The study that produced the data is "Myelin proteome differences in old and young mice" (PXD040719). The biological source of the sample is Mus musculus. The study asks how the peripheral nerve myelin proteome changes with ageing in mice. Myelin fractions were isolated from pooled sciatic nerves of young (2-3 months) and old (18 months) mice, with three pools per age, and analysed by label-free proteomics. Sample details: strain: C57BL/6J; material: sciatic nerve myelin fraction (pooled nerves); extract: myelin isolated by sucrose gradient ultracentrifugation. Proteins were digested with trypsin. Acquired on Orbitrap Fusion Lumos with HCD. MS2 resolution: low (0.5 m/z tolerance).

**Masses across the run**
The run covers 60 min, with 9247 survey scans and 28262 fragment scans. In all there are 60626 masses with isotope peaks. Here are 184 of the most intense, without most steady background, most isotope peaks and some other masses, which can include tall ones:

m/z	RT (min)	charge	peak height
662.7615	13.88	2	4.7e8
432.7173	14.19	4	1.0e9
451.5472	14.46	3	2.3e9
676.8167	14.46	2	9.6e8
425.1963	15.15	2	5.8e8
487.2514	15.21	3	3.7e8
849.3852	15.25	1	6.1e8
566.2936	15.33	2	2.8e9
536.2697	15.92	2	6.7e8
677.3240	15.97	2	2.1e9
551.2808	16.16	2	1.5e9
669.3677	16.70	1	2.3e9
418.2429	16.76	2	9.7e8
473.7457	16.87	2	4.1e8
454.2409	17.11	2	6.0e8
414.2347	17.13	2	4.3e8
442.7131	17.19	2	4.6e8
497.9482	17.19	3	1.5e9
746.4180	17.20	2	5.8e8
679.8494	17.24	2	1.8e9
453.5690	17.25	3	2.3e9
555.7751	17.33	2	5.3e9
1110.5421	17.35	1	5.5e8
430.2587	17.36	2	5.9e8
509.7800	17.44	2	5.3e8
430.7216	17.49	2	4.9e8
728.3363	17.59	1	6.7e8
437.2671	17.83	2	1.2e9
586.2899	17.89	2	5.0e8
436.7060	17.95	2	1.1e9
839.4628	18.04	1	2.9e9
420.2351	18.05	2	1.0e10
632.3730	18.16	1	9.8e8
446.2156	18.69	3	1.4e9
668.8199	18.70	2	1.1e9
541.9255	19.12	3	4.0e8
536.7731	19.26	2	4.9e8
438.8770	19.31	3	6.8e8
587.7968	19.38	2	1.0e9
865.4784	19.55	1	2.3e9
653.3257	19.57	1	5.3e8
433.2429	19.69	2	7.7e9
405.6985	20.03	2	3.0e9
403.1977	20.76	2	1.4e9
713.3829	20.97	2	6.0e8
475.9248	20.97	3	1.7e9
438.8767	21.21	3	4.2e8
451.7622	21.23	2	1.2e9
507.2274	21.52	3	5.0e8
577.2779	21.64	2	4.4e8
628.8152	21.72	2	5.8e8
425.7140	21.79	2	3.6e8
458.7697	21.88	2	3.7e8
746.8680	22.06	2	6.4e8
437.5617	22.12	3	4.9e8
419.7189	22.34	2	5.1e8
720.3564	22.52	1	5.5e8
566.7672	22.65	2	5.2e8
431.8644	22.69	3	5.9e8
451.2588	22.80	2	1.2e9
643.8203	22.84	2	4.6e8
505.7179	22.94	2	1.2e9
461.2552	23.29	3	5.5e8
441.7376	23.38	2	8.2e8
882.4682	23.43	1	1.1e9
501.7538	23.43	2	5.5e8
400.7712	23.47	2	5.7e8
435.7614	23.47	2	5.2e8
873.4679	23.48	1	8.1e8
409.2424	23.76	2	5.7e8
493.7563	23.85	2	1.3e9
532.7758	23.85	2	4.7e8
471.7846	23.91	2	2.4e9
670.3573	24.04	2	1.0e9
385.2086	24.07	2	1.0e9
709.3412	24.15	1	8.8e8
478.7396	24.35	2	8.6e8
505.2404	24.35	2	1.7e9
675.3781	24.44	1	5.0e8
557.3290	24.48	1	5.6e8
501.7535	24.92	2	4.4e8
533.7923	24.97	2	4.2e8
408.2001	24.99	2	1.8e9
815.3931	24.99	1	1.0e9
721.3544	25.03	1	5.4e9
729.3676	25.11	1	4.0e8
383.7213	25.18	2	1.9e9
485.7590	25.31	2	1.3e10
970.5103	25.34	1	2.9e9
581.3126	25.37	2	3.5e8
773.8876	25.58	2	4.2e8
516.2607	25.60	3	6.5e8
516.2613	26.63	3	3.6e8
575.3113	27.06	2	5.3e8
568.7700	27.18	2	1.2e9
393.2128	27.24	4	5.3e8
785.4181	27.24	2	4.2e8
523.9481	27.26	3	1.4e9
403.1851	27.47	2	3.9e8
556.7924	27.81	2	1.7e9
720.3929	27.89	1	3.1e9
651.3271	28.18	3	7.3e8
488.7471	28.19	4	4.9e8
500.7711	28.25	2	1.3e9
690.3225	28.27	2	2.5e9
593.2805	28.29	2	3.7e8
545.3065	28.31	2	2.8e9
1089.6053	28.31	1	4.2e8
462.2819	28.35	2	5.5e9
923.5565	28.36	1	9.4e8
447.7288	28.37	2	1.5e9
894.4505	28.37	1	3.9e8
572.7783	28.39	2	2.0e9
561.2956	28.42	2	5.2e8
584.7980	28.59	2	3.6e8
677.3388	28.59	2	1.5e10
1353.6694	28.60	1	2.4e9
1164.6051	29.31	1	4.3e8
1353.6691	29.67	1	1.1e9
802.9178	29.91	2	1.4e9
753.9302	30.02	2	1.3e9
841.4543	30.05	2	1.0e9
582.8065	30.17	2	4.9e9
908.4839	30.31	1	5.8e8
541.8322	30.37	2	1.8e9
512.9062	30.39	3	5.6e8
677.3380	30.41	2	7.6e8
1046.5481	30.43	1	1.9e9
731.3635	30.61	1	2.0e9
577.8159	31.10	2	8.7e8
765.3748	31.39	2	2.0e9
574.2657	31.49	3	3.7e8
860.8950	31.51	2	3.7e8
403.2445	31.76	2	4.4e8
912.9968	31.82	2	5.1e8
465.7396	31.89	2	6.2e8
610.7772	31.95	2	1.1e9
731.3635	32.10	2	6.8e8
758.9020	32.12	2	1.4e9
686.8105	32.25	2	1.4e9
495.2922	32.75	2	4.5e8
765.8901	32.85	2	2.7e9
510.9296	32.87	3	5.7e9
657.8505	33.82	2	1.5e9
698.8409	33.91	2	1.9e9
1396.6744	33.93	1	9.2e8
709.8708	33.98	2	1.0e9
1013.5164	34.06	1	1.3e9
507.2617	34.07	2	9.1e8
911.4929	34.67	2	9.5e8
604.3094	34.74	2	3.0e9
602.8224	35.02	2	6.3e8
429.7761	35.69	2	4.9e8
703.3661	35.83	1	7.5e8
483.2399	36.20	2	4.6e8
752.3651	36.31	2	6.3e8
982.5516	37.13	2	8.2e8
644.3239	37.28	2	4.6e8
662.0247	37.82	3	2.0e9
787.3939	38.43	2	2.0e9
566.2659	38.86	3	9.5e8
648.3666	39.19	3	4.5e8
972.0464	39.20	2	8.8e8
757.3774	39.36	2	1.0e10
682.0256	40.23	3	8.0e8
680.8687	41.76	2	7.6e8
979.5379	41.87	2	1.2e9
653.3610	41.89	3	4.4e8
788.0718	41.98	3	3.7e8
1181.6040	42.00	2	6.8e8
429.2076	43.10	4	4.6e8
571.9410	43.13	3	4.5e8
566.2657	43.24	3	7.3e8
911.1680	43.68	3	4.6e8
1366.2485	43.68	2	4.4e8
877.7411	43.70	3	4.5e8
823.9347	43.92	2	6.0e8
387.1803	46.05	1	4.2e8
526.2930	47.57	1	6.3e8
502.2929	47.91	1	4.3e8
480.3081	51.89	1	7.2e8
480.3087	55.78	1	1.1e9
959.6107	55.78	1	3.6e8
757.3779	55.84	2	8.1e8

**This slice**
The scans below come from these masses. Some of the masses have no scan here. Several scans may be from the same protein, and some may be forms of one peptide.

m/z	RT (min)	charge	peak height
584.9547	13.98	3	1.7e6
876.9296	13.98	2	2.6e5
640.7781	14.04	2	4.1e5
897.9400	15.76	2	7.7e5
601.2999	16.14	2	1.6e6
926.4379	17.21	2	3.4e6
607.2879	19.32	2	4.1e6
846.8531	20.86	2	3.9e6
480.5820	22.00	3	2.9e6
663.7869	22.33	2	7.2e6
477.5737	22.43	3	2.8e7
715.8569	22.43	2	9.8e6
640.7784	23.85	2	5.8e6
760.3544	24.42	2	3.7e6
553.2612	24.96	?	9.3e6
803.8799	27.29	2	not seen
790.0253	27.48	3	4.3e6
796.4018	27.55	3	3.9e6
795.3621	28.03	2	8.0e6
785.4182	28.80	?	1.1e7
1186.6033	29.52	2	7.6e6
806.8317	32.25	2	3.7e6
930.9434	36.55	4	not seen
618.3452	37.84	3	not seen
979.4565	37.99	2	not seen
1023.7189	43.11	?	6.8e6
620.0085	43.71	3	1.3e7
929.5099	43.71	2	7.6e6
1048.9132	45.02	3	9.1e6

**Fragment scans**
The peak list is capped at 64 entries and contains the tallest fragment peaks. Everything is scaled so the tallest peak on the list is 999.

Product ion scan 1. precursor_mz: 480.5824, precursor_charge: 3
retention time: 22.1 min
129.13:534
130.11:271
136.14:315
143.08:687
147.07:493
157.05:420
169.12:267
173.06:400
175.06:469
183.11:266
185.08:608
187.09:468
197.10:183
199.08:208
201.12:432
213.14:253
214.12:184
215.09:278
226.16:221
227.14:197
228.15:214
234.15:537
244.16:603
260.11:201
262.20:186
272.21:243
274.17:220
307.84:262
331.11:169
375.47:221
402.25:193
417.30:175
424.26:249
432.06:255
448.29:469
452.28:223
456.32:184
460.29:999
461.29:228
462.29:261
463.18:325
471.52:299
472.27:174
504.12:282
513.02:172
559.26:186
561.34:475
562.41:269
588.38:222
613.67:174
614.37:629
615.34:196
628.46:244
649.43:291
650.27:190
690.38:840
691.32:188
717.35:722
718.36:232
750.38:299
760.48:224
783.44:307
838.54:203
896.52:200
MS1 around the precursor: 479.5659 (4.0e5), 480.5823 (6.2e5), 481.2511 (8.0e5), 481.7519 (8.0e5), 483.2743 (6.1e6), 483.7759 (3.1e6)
Putative peptide: AAACVQLSHVPESK
Confidence in the match: 99%
Explained peaks: 147.07 -> y1; 234.15 -> y2; 460.29 -> y4; 559.26 -> y5; 783.44 -> y7; 896.52 -> y8; 513.02 -> y9++; 649.43 -> y12++; 143.08 -> b2; 129.13 -> y1-H2O; 461.29 -> y4 M+1

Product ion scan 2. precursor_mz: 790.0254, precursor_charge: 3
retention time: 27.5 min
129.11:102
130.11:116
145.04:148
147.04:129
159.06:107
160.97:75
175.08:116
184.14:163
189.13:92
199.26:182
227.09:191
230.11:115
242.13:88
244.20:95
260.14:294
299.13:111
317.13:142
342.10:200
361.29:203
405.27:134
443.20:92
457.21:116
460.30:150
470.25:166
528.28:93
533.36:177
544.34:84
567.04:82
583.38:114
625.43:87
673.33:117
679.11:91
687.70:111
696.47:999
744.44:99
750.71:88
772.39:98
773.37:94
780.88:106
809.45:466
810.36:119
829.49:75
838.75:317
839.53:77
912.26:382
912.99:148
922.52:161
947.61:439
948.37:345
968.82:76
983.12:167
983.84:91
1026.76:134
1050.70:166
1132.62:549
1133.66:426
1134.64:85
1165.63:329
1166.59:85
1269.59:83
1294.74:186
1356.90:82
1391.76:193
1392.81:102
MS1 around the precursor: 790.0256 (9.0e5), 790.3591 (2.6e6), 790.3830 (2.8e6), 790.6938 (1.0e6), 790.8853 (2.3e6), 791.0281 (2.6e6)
Putative peptide: GSGDSAAFTSMSHPEESTEVTLK
Confidence in the match: 99%
Explained peaks: 147.04 -> y1; 260.14 -> y2; 361.29 -> y3; 460.30 -> y4; 1132.62 -> y10; 567.04 -> y10++; 1269.59 -> y11; 679.11 -> y12++; 744.44 -> y13++; 838.75 -> y15++; 912.26 -> y16++; 947.61 -> y17++; 983.12 -> y18++; 1026.76 -> y19++; 145.04 -> b2; 317.13 -> b4; 129.11 -> y1-H2O; 130.11 -> y1-NH3; 242.13 -> y2-H2O; 673.33 -> y6-NH3; 829.49 -> y15-H2O++; 184.14 -> b3-H2O; 299.13 -> b4-H2O; 457.21 -> b6-H2O; 528.28 -> b7-H2O; 1133.66 -> y10 M+1

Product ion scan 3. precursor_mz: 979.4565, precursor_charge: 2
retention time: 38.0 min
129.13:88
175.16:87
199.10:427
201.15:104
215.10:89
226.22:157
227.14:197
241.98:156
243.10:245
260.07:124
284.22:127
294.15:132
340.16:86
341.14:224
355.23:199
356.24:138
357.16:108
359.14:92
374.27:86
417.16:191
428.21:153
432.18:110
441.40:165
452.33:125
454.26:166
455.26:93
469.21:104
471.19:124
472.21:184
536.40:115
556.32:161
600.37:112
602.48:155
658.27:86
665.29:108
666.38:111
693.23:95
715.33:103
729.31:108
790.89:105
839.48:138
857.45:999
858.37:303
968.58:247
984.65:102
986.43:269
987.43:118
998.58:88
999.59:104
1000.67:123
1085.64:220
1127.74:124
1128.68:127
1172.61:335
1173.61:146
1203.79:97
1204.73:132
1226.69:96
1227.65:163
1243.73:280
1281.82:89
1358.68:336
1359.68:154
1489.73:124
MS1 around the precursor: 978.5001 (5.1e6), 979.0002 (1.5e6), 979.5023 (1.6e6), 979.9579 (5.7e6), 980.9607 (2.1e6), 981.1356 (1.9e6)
Putative peptide: LIQNMDASVEPCTDFFK
Confidence in the match: 99%
Explained peaks: 294.15 -> y2; 441.40 -> y3; 556.32 -> y4; 857.45 -> y7; 986.43 -> y8; 1085.64 -> y9; 1172.61 -> y10; 1243.73 -> y11; 1358.68 -> y12; 1489.73 -> y13; 227.14 -> b2; 355.23 -> b3; 469.21 -> b4; 600.37 -> b5; 715.33 -> b6; 129.13 -> y1-H2O; 839.48 -> y7-H2O; 968.58 -> y8-H2O; 1226.69 -> y11-NH3; 452.33 -> b4-NH3; 199.10 -> a2; 858.37 -> y7 M+1; 987.43 -> y8 M+1; 1173.61 -> y10 M+1; 1359.68 -> y12 M+1

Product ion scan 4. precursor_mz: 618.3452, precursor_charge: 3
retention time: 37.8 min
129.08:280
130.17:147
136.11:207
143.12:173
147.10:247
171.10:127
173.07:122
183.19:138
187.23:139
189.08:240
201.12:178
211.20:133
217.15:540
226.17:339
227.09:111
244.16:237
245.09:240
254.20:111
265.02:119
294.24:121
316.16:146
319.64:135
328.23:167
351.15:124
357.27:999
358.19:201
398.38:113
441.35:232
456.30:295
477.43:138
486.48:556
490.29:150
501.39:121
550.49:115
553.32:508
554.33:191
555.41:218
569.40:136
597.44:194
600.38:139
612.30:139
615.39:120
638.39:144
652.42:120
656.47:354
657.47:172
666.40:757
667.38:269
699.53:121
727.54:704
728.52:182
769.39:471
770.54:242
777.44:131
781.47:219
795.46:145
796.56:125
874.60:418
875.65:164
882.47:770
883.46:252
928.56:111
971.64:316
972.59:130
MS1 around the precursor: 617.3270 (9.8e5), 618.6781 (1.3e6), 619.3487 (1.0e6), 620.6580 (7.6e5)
Putative peptide: ICPKPDDLPFATVVPLK
Confidence in the match: 99%
Explained peaks: 147.10 -> y1; 357.27 -> y3; 456.30 -> y4; 555.41 -> y5; 656.47 -> y6; 727.54 -> y7; 874.60 -> y8; 971.64 -> y9; 486.48 -> y9++; 600.38 -> y11++; 217.15 -> b2; 769.39 -> b7; 882.47 -> b8; 490.29 -> b9++; 699.53 -> b13++; 189.08 -> a2; 358.19 -> y3 M+1; 657.47 -> y6 M+1; 728.52 -> y7 M+1; 875.65 -> y8 M+1; 883.46 -> b8 M+1; 972.59 -> y9 M+1

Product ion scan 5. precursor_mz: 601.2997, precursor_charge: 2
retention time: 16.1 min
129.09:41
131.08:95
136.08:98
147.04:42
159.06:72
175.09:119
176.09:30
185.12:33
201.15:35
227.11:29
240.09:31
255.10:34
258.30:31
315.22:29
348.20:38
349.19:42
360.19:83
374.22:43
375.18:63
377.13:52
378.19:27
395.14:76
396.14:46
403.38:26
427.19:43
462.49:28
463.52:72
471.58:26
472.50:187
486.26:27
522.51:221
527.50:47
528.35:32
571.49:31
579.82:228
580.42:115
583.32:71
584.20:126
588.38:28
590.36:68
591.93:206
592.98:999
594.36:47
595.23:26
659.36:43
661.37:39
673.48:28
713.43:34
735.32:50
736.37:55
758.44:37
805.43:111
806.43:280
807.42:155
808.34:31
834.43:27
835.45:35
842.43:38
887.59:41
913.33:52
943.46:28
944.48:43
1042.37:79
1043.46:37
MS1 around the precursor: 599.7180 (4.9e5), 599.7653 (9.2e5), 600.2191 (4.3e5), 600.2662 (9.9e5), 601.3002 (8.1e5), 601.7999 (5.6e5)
Putative peptide: [Carbamyl]-DREVAVEGQR
Confidence in the match: 85%
Explained peaks: 175.09 -> y1; 360.19 -> y3; 588.38 -> y5; 659.36 -> y6; 758.44 -> y7; 887.59 -> y8; 522.51 -> y9++; 159.06 -> b1; 315.22 -> b2; 713.43 -> b6; 842.43 -> b7; 427.19 -> b3-NH3; 131.08 -> a1

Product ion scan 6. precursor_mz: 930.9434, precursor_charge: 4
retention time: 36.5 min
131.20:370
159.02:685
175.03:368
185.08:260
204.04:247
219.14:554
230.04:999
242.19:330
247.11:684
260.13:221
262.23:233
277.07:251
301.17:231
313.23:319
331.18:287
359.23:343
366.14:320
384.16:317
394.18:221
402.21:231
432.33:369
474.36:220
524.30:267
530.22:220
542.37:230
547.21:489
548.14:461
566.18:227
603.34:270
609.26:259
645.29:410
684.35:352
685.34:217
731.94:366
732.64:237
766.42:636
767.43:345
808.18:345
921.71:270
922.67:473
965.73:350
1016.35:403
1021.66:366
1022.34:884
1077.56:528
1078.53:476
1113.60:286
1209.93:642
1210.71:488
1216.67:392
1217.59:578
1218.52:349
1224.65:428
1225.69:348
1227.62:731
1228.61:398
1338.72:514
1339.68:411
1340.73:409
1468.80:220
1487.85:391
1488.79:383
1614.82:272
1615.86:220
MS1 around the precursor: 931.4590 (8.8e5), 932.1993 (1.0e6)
Putative peptide: SAAATSAVPAPNHQPEVFCNQIFINNEWHDAVSR
Confidence in the match: 99%
Explained peaks: 175.03 -> y1; 262.23 -> y2; 432.33 -> y4; 547.21 -> y5; 684.35 -> y6; 1113.60 -> y9; 1227.62 -> y10; 1487.85 -> y12; 1209.93 -> y20++; 965.73 -> y24+++; 1021.66 -> y26+++; 230.04 -> b3; 301.17 -> b4; 402.21 -> b5; 530.22 -> y5-NH3; 384.16 -> b5-H2O; 542.37 -> b7-H2O; 131.20 -> a2; 1228.61 -> y10 M+1; 1488.79 -> y12 M+1

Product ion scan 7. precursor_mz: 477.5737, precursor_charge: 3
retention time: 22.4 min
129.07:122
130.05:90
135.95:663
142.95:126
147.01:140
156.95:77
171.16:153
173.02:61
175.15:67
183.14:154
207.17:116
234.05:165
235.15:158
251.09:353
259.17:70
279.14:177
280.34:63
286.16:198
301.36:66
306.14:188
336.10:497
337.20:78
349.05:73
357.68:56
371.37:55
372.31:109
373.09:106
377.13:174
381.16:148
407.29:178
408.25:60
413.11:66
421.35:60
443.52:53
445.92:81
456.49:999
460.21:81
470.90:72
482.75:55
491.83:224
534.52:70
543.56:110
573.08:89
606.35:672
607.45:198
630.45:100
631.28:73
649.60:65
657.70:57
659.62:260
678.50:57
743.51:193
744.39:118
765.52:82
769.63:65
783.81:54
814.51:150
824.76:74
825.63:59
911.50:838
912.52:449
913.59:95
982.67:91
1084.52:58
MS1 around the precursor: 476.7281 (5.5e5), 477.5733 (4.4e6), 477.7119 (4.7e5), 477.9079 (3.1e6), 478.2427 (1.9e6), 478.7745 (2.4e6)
Putative peptide: LGDYAPAHPQFSK
Confidence in the match: 99%
Explained peaks: 147.01 -> y1; 234.05 -> y2; 381.16 -> y3; 606.35 -> y5; 743.51 -> y6; 372.31 -> y6++; 814.51 -> y7; 911.50 -> y8; 456.49 -> y8++; 982.67 -> y9; 491.83 -> y9++; 659.62 -> y12++; 171.16 -> b2; 286.16 -> b3; 413.11 -> b8++; 129.07 -> y1-H2O; 482.75 -> y9-H2O++; 336.10 -> b7-H2O++; 135.95 -> imm. Y; 607.45 -> y5 M+1; 744.39 -> y6 M+1; 912.52 -> y8 M+1

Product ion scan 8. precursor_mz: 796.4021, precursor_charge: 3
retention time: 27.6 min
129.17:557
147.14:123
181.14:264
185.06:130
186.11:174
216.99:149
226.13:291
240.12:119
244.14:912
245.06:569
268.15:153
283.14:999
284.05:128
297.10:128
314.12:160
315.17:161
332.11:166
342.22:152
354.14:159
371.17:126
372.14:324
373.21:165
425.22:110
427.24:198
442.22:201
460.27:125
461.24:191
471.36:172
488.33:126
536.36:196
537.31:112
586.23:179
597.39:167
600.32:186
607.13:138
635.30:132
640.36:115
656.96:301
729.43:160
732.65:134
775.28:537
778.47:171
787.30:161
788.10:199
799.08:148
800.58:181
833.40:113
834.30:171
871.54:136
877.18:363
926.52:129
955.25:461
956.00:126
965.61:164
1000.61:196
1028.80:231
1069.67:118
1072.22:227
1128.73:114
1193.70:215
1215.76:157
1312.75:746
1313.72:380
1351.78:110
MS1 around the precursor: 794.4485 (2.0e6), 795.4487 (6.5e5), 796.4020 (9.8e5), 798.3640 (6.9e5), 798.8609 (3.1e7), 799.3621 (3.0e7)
Putative peptide: M[Oxidation]PSFGVSAPGKPSQEASLEVGAPK
Confidence in the match: 99%
Explained peaks: 147.14 -> y1; 244.14 -> y2; 315.17 -> y3; 372.14 -> y4; 471.36 -> y5; 600.32 -> y6; 800.58 -> y8; 871.54 -> y9; 1000.61 -> y10; 1128.73 -> y11; 1215.76 -> y12; 1312.75 -> y13; 656.96 -> y13++; 833.40 -> y17++; 877.18 -> y18++; 926.52 -> y19++; 955.25 -> y20++; 1028.80 -> y21++; 1072.22 -> y22++; 332.11 -> b3; 536.36 -> b5; 635.30 -> b6; 129.17 -> y1-H2O; 226.13 -> y2-H2O; 354.14 -> y4-H2O; 314.12 -> b3-H2O; 461.24 -> b4-H2O; 775.28 -> b8-H2O; 216.99 -> a2; 1313.72 -> y13 M+1

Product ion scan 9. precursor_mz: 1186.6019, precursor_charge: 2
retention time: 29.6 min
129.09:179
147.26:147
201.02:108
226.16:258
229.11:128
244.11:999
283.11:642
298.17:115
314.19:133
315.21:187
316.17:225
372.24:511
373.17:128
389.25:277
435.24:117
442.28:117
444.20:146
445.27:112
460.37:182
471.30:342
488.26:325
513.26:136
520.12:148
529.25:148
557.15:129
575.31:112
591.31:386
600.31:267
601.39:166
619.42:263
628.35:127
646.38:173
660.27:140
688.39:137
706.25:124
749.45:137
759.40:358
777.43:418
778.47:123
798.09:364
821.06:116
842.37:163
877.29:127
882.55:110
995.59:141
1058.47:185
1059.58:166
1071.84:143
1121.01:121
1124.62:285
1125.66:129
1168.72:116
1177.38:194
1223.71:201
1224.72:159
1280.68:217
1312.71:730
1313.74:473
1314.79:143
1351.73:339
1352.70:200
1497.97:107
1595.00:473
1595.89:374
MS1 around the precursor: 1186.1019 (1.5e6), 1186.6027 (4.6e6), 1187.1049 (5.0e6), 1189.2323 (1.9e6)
Putative peptide: MPSFGVSAPGKPSQEASLEVGAPK at M+1
Confidence in the match: 99%
Explained peaks: 147.26 -> y1; 244.11 -> y2; 315.21 -> y3; 372.24 -> y4; 471.30 -> y5; 600.31 -> y6; 1312.71 -> y13; 1595.00 -> y16; 798.09 -> y16++; 229.11 -> b2; 316.17 -> b3; 520.12 -> b5; 619.42 -> b6; 706.25 -> b7; 777.43 -> b8; 1059.58 -> b11; 129.09 -> y1-H2O; 226.16 -> y2-H2O; 688.39 -> b7-H2O; 759.40 -> b8-H2O; 201.02 -> a2; 435.24 -> a4; 591.31 -> a6; 298.17 -> b3-H2O or y3-NH3; 749.45 -> y15++ or a8; 1177.38 -> p-H2O++; 373.17 -> y4 M+1; 778.47 -> b8 M+1; 1313.74 -> y13 M+1; 1595.89 -> y16 M+1

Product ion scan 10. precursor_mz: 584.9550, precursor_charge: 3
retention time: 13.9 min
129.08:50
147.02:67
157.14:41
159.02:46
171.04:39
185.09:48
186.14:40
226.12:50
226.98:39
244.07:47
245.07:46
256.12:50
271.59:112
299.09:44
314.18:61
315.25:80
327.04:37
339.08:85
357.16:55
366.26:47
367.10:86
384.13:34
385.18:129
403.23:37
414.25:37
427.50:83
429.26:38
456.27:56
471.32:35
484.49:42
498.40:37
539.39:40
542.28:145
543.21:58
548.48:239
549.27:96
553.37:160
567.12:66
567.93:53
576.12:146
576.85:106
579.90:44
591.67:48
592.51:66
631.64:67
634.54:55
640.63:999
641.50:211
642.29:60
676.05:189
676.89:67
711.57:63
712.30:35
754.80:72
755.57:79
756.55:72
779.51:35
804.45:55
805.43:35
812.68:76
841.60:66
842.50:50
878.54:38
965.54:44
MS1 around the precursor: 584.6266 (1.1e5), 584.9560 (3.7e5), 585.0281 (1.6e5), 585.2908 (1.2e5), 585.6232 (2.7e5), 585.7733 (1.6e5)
Putative peptide: EN[Deamidated]SAAPSPGRPQSASPAK
Confidence in the match: 90%
Explained peaks: 315.25 -> y3; 548.48 -> y11++; 640.63 -> y13++; 427.50 -> y13+++; 676.05 -> y14++; 403.23 -> b4; 314.18 -> b3-H2O; 385.18 -> b4-H2O; 553.37 -> b6-H2O; 542.28 -> y17+++ or y6-H2O

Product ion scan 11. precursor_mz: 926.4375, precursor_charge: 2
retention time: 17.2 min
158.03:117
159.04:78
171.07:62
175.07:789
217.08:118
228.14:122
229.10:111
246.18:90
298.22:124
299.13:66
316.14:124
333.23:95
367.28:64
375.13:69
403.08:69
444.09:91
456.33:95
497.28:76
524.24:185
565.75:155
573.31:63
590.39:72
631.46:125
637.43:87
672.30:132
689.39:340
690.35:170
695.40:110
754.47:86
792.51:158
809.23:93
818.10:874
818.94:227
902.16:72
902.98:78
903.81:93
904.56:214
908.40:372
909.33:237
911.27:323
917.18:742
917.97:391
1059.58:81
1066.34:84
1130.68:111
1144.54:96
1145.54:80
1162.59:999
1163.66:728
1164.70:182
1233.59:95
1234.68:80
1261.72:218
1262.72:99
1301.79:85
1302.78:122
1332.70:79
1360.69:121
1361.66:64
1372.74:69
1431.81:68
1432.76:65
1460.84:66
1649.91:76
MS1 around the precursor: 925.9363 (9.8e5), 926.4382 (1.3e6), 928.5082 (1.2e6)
Putative peptide: SEGTSARPGSEAMVASSAR at M+1
Confidence in the match: 99%
Explained peaks: 175.07 -> y1; 333.23 -> y3; 590.39 -> y6; 792.51 -> y8; 1162.59 -> y12; 695.40 -> y14++; 818.10 -> y17++; 217.08 -> b2; 375.13 -> b4; 689.39 -> b7; 1059.58 -> b11; 1130.68 -> b12; 1261.72 -> b13; 631.46 -> b13++; 1360.69 -> b14; 1431.81 -> b15; 228.14 -> y2-H2O; 316.14 -> y3-NH3; 573.31 -> y6-NH3; 904.56 -> y9-NH3; 1144.54 -> y12-H2O; 1372.74 -> y14-NH3; 444.09 -> b5-H2O; 672.30 -> b7-NH3; 1233.59 -> a13; 1332.70 -> a14; 246.18 -> y2 or a3; 917.18 -> p-H2O++; 690.35 -> b7 M+1; 1163.66 -> y12 M+1; 1262.72 -> b13 M+1; 1361.66 -> b14 M+1; 1432.76 -> b15 M+1

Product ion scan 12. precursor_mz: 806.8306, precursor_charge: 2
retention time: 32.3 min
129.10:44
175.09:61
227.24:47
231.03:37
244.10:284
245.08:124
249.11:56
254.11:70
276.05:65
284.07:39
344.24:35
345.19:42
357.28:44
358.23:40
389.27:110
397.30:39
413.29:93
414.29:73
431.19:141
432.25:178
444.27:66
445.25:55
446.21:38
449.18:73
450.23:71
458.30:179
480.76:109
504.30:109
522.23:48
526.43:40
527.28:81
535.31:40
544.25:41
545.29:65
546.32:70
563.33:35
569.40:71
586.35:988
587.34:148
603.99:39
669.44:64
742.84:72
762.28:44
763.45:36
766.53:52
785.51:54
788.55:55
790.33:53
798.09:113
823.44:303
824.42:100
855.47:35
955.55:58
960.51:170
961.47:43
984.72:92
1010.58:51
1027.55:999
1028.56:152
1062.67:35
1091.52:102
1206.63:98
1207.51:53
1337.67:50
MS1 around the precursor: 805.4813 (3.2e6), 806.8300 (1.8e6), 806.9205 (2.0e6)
Putative peptide: SGMMDMHGFDDLTR
Confidence in the match: 99%
Explained peaks: 175.09 -> y1; 389.27 -> y3; 504.30 -> y4; 766.53 -> y6; 823.44 -> y7; 960.51 -> y8; 480.76 -> y8++; 1091.52 -> y9; 1206.63 -> y10; 522.23 -> b5; 790.33 -> b7; 762.28 -> a7; 798.09 -> p-H2O++; 824.42 -> y7 M+1; 961.47 -> y8 M+1; 1207.51 -> y10 M+1

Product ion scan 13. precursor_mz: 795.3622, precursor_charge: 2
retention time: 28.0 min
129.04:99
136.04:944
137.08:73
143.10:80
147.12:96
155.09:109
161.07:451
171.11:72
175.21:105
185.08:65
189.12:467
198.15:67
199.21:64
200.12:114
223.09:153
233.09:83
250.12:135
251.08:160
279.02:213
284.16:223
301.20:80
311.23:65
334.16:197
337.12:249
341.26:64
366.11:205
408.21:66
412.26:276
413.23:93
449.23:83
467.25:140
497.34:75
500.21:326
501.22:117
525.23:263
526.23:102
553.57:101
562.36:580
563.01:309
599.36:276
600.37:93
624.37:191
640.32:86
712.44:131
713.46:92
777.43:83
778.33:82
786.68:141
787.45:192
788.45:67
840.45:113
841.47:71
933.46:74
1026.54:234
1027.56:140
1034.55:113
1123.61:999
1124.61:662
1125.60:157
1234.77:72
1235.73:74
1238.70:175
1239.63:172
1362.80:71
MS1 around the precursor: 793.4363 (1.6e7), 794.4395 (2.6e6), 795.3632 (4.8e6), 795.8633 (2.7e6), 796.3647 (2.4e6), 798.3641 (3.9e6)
Putative peptide: TSYDPGEQIVYSCK
Confidence in the match: 99%
Explained peaks: 147.12 -> y1; 250.12 -> y2; 337.12 -> y3; 500.21 -> y4; 599.36 -> y5; 712.44 -> y6; 840.45 -> y7; 1026.54 -> y9; 1123.61 -> y10; 562.36 -> y10++; 1238.70 -> y11; 189.12 -> b2; 467.25 -> b4; 129.04 -> y1-H2O; 233.09 -> y2-NH3; 171.11 -> b2-H2O; 334.16 -> b3-H2O; 449.23 -> b4-H2O; 1235.73 -> b11-H2O; 161.07 -> a2; 786.68 -> p-H2O++; 136.04 -> imm. Y; 501.22 -> y4 M+1; 600.37 -> y5 M+1; 841.47 -> y7 M+1; 1027.56 -> y9 M+1; 1124.61 -> y10 M+1; 1239.63 -> y11 M+1

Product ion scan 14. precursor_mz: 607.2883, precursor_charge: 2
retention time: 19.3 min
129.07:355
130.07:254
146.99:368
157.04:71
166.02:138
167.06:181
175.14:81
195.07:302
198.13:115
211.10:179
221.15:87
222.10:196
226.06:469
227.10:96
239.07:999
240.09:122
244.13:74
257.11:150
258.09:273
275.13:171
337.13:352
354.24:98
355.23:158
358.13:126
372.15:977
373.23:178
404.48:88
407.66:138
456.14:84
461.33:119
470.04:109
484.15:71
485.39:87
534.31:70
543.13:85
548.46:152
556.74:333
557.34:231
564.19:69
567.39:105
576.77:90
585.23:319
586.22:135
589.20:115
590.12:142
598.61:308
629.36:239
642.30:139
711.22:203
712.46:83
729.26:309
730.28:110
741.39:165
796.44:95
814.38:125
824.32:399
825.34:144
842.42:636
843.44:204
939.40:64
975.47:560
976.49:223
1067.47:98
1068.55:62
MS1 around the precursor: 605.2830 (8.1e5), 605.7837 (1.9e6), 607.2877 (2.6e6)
Putative peptide: [Carbamyl]-CKPGFFGDATK
Confidence in the match: 70%
Explained peaks: 842.42 -> y8; 939.40 -> y9; 275.13 -> b2; 372.15 -> b3; 129.07 -> y1-H2O; 257.11 -> b2-H2O; 258.09 -> b2-NH3; 354.24 -> b3-H2O; 355.23 -> b3-NH3; 146.99 -> b1 or y1; 1067.47 -> b10 or y10; 598.61 -> p-H2O++; 373.23 -> b3 M+1; 843.44 -> y8 M+1

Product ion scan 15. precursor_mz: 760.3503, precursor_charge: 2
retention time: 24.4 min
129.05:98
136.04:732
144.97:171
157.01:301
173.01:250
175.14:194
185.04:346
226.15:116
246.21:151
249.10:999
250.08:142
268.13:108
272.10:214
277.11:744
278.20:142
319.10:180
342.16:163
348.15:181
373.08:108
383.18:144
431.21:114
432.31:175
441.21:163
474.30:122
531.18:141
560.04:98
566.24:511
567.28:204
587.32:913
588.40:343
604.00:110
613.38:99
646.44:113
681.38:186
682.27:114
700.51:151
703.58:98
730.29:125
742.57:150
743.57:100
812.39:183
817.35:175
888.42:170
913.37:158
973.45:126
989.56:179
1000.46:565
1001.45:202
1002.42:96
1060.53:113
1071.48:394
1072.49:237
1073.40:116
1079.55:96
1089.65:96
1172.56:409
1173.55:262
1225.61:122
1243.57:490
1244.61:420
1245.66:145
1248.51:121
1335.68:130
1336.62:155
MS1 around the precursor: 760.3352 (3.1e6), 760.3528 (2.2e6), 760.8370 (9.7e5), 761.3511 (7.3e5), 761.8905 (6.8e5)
Putative peptide: LASGCDGSEIPDEVK
Confidence in the match: 99%
Explained peaks: 246.21 -> y2; 587.32 -> y5; 700.51 -> y6; 973.45 -> y9; 1248.51 -> y12; 1335.68 -> y13; 185.04 -> b2; 272.10 -> b3; 432.31 -> b5; 604.00 -> b7; 129.05 -> y1-H2O; 812.39 -> y7-NH3; 157.01 -> a2; 588.40 -> y5 M+1

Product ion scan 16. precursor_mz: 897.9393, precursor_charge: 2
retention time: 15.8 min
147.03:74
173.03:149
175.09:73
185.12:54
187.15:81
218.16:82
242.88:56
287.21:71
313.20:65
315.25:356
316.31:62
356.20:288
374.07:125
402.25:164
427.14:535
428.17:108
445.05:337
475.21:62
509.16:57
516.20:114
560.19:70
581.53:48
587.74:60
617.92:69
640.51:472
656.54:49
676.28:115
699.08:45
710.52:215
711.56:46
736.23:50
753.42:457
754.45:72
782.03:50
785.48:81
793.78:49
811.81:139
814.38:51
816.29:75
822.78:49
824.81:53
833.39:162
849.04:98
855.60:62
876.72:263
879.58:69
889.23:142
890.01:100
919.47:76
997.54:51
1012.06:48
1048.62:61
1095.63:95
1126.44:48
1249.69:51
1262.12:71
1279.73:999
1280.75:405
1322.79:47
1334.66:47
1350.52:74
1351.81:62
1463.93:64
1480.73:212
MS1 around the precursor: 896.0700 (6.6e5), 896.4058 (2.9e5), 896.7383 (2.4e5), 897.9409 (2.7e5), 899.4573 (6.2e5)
Against scan 10, the neutral mass is about 42.02 Da heavier. Recurring here: scan 10's y3, y13++ and y14++. Moved by the same mass: scan 10's b4 to 445.05.
Putative peptide: [Carbamyl]-ENSAAPSPGRPQSASPAK
Confidence in the match: 90%
Explained peaks: 147.03 -> y1; 218.16 -> y2; 315.25 -> y3; 402.25 -> y4; 560.19 -> y6; 785.48 -> y8; 1095.63 -> y11; 1279.73 -> y13; 640.51 -> y13++; 676.28 -> y14++; 811.81 -> y17++; 173.03 -> b1; 287.21 -> b2; 374.07 -> b3; 445.05 -> b4; 516.20 -> b5; 1480.73 -> b15; 356.20 -> b3-H2O; 427.14 -> b4-H2O; 889.23 -> p-H2O++; 1280.75 -> y13 M+1

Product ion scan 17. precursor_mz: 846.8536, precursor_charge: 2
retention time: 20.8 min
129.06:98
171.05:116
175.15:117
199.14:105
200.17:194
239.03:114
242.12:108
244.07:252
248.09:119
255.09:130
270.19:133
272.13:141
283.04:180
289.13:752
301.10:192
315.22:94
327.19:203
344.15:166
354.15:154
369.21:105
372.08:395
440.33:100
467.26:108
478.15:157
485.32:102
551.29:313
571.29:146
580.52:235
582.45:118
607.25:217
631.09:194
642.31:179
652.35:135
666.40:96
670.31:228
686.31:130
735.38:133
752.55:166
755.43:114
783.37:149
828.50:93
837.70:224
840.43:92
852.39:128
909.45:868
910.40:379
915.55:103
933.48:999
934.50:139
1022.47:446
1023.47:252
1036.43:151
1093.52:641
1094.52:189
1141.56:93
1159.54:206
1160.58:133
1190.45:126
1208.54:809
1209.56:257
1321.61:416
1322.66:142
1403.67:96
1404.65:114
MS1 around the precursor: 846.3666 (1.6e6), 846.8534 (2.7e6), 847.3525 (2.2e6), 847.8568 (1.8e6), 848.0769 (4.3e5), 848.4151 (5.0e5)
Putative peptide: GDAGALDGCPTQEDDTK
Confidence in the match: 99%
Explained peaks: 248.09 -> y2; 478.15 -> y4; 607.25 -> y5; 735.38 -> y6; 933.48 -> y8; 1036.43 -> y9; 1093.52 -> y10; 1208.54 -> y11; 1321.61 -> y12; 244.07 -> b3; 301.10 -> b4; 372.08 -> b5; 485.32 -> b6; 129.06 -> y1-H2O; 1190.45 -> y11-H2O; 283.04 -> b4-H2O; 354.15 -> b5-H2O; 467.26 -> b6-H2O; 344.15 -> a5; 934.50 -> y8 M+1; 1094.52 -> y10 M+1; 1209.56 -> y11 M+1; 1322.66 -> y12 M+1

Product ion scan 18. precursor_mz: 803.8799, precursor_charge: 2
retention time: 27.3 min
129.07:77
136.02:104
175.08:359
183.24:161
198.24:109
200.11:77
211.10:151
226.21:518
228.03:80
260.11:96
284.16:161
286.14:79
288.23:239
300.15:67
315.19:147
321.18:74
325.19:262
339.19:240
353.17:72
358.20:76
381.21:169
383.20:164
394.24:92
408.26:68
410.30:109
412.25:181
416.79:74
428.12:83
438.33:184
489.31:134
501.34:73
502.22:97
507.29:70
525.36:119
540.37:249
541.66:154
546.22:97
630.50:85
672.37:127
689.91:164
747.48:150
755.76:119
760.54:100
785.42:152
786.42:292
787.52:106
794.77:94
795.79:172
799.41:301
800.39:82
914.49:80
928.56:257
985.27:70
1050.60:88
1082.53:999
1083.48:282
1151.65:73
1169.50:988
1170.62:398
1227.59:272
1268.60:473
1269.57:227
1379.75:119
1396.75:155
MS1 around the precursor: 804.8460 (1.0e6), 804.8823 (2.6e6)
Putative peptide: LPQVSPADSGDYVCR
Confidence in the match: 99%
Explained peaks: 175.08 -> y1; 540.37 -> y4; 799.41 -> y7; 914.49 -> y8; 1082.53 -> y10; 1169.50 -> y11; 1268.60 -> y12; 1396.75 -> y13; 747.48 -> y14++; 211.10 -> b2; 339.19 -> b3; 438.33 -> b4; 525.36 -> b5; 260.11 -> y2-H2O; 1151.65 -> y11-H2O; 321.18 -> b3-H2O; 507.29 -> b5-H2O; 1050.60 -> b11-NH3; 183.24 -> a2; 410.30 -> a4; 794.77 -> p-H2O++; 136.02 -> imm. Y; 800.39 -> y7 M+1; 1083.48 -> y10 M+1; 1170.62 -> y11 M+1; 1269.57 -> y12 M+1

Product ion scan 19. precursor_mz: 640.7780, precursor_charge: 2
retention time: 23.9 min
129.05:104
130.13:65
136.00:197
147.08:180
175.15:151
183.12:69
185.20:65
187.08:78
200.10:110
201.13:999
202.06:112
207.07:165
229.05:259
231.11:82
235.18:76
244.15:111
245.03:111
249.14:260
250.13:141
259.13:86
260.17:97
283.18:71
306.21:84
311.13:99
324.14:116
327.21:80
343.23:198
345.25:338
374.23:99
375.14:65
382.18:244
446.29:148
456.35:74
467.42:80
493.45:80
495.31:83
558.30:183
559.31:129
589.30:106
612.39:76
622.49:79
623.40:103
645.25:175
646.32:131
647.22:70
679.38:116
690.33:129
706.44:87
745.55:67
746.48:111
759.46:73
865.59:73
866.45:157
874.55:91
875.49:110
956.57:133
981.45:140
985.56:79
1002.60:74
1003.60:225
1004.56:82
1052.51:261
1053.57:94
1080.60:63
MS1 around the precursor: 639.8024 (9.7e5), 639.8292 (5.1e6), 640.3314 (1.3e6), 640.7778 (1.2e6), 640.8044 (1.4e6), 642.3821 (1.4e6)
Putative peptide: DIADGCMETPTK
Confidence in the match: 99%
Explained peaks: 147.08 -> y1; 345.25 -> y3; 446.29 -> y4; 706.44 -> y6; 866.45 -> y8; 981.45 -> y9; 1052.51 -> y10; 229.05 -> b2; 129.05 -> y1-H2O; 327.21 -> y3-H2O; 558.30 -> y5-NH3; 283.18 -> b3-NH3; 201.13 -> a2; 1053.57 -> y10 M+1

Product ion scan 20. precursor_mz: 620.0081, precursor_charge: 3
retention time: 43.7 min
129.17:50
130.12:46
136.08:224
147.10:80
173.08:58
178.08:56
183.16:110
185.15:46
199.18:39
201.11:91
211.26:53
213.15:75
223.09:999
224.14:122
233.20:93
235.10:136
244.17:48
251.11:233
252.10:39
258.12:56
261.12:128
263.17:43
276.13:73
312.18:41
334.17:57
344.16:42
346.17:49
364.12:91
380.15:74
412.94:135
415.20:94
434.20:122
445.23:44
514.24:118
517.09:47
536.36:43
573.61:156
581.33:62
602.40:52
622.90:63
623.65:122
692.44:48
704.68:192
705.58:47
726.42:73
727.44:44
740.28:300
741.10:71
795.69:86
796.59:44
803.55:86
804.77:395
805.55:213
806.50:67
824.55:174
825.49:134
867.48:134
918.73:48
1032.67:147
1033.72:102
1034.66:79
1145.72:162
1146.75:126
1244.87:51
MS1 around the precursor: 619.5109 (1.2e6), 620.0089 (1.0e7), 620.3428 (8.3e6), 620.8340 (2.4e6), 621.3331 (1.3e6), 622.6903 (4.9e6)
Putative peptide: SYEAYVLNIIRFLEK
Confidence in the match: 99%
Explained peaks: 147.10 -> y1; 276.13 -> y2; 536.36 -> y4; 692.44 -> y5; 918.73 -> y7; 1032.67 -> y8; 517.09 -> y8++; 1145.72 -> y9; 573.61 -> y9++; 1244.87 -> y10; 622.90 -> y10++; 704.68 -> y11++; 740.28 -> y12++; 804.77 -> y13++; 251.11 -> b2; 380.15 -> b3; 129.17 -> y1-H2O; 258.12 -> y2-H2O; 795.69 -> y13-H2O++; 233.20 -> b2-H2O; 726.42 -> b12-H2O++; 223.09 -> a2; 136.08 -> imm. Y; 1033.72 -> y8 M+1; 1146.75 -> y9 M+1

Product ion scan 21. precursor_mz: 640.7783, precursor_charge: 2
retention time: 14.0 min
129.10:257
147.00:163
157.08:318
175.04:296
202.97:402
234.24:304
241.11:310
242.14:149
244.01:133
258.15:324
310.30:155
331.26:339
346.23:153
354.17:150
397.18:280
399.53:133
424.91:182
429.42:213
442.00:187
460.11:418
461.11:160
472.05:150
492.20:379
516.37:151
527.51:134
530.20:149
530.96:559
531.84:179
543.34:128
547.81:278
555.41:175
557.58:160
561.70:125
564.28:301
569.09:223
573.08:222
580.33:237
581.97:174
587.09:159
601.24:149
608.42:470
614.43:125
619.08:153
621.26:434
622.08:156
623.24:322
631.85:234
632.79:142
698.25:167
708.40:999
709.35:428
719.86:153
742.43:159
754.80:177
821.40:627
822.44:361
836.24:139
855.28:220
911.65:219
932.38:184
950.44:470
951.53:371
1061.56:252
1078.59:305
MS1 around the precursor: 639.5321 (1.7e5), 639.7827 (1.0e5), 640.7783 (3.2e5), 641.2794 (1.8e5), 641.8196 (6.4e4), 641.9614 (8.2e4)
Putative peptide: SDQELSEEESK
Confidence in the match: 99%
Explained peaks: 147.00 -> y1; 234.24 -> y2; 492.20 -> y4; 621.26 -> y5; 708.40 -> y6; 821.40 -> y7; 950.44 -> y8; 1078.59 -> y9; 202.97 -> b2; 331.26 -> b3; 460.11 -> b4; 573.08 -> b5; 129.10 -> y1-H2O; 932.38 -> y8-H2O; 1061.56 -> y9-NH3; 175.04 -> a2; 631.85 -> p-H2O++; 461.11 -> b4 M+1; 622.08 -> y5 M+1; 709.35 -> y6 M+1; 822.44 -> y7 M+1

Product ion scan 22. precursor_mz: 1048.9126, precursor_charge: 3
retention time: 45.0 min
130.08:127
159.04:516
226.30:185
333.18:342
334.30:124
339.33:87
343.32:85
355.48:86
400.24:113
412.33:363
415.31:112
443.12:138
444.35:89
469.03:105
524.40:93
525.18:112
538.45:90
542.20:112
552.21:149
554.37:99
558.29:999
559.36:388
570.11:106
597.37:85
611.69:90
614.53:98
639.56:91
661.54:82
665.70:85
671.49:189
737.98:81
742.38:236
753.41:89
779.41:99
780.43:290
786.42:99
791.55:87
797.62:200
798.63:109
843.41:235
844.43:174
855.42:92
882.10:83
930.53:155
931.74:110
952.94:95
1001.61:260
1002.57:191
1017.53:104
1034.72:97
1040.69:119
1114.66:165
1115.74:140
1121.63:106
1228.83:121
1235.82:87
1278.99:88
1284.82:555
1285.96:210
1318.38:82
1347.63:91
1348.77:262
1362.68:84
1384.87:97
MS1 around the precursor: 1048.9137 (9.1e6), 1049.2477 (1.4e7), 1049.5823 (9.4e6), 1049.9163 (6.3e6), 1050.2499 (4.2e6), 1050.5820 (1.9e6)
Putative peptide: ANSGLQLLGYFLALGGWVGIIASTALPQWK
Confidence in the match: 90%
Explained peaks: 333.18 -> y2; 558.29 -> y4; 671.49 -> y5; 742.38 -> y6; 843.41 -> y7; 930.53 -> y8; 1001.61 -> y9; 1114.66 -> y10; 614.53 -> y11++; 1284.82 -> y12; 797.62 -> b8; 1017.53 -> b10; 1348.77 -> b13; 130.08 -> y1-NH3; 554.37 -> b6-NH3; 780.43 -> b8-NH3; 1228.83 -> b25-H2O++; 443.12 -> b5 or y3-H2O; 779.41 -> b8-H2O or b16-H2O++; 159.04 -> imm. W; 559.36 -> y4 M+1; 798.63 -> b8 M+1; 1002.57 -> y9 M+1; 1115.74 -> y10 M+1; 1285.96 -> y12 M+1

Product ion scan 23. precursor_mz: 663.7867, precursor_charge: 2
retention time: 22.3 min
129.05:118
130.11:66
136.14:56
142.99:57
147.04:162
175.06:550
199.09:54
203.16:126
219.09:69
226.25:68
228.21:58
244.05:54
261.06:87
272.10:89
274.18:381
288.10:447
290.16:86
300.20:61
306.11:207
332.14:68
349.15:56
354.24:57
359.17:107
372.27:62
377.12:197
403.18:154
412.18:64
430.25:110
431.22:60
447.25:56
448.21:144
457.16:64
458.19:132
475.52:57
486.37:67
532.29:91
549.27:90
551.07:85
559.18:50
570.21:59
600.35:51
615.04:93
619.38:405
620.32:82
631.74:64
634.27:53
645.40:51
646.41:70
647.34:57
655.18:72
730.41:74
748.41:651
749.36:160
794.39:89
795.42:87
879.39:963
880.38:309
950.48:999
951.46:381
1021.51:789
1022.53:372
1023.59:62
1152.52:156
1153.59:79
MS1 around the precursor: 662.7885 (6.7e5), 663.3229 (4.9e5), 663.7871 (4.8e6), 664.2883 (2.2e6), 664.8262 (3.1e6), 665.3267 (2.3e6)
Putative peptide: SSMAAMESEEVR
Confidence in the match: 99%
Explained peaks: 274.18 -> y2; 403.18 -> y3; 532.29 -> y4; 619.38 -> y5; 748.41 -> y6; 879.39 -> y7; 950.48 -> y8; 1021.51 -> y9; 306.11 -> b3; 377.12 -> b4; 448.21 -> b5; 730.41 -> y6-H2O; 288.10 -> b3-H2O; 359.17 -> b4-H2O; 430.25 -> b5-H2O; 147.04 -> a2; 349.15 -> a4; 175.06 -> b2 or y1; 1152.52 -> y10 or b11; 749.36 -> y6 M+1; 880.38 -> y7 M+1; 951.46 -> y8 M+1; 1022.53 -> y9 M+1

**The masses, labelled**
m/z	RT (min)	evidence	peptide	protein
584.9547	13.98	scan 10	EN[Deamidated]SAAPSPGRPQSASPAK	Palm
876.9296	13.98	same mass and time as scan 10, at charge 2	EN[Deamidated]SAAPSPGRPQSASPAK	Palm
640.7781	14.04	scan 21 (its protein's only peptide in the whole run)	SDQELSEEESK	Sacs (rests on one peptide)
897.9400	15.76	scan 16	[Carbamyl]-ENSAAPSPGRPQSASPAK	Palm
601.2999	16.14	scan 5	[Carbamyl]-DREVAVEGQR	Ahnak2
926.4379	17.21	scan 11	SEGTSARPGSEAMVASSAR at M+1	Ahnak2
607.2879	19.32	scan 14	[Carbamyl]-CKPGFFGDATK (uncertain)	Hspg2, if the peptide is right
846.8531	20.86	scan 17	GDAGALDGCPTQEDDTK	Ahnak2
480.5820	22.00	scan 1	AAACVQLSHVPESK	Ahnak2
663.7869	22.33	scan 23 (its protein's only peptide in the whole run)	SSMAAMESEEVR	Calhm5 (rests on one peptide)
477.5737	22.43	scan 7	LGDYAPAHPQFSK	Epb41l3
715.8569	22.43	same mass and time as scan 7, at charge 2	LGDYAPAHPQFSK	Epb41l3
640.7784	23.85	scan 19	DIADGCMETPTK	Ahnak2
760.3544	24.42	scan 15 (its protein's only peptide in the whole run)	LASGCDGSEIPDEVK	Stk39 (rests on one peptide)
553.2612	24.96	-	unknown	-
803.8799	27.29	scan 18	LPQVSPADSGDYVCR	a variant or close relative of Hspg2
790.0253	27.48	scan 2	GSGDSAAFTSMSHPEESTEVTLK	Ahnak2
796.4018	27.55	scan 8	M[Oxidation]PSFGVSAPGKPSQEASLEVGAPK	Ahnak2
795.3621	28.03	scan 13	TSYDPGEQIVYSCK	Apoh
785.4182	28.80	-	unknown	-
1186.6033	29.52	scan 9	MPSFGVSAPGKPSQEASLEVGAPK at M+1	Ahnak2
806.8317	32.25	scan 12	SGMMDMHGFDDLTR	Epb41l3
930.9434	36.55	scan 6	SAAATSAVPAPNHQPEVFCNQIFINNEWHDAVSR	Aldh2
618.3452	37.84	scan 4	ICPKPDDLPFATVVPLK	Apoh
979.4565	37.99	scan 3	LIQNMDASVEPCTDFFK	Mme
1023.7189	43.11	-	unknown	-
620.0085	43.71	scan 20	SYEAYVLNIIRFLEK	Atp1b1
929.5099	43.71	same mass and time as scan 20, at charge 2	SYEAYVLNIIRFLEK	Atp1b1
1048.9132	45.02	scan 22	ANSGLQLLGYFLALGGWVGIIASTALPQWK	Cldn19

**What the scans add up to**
- Scans 1, 2, 5, 8, 9, 11, 17 and 19: 7 peptides of AHNAK nucleoprotein 2 (Ahnak2, A0A7N9VR94). These scans cover residues 90-112, 213-224, 342-368, 1711-1734, 2962-2975 and 3460-3478 of its 3501 residues.
- Scans 4 and 13: 2 peptides of Beta-2-glycoprotein 1 (Apoh, Q01339). These scans cover residues 22-52 of its 345 residues.
- Scans 7 and 12: 2 peptides of Erythrocyte membrane protein band 4.1 like 3 (Epb41l3, A0A5F8MPE1). These scans cover residues 550-563 and 683-695 of its 1052 residues.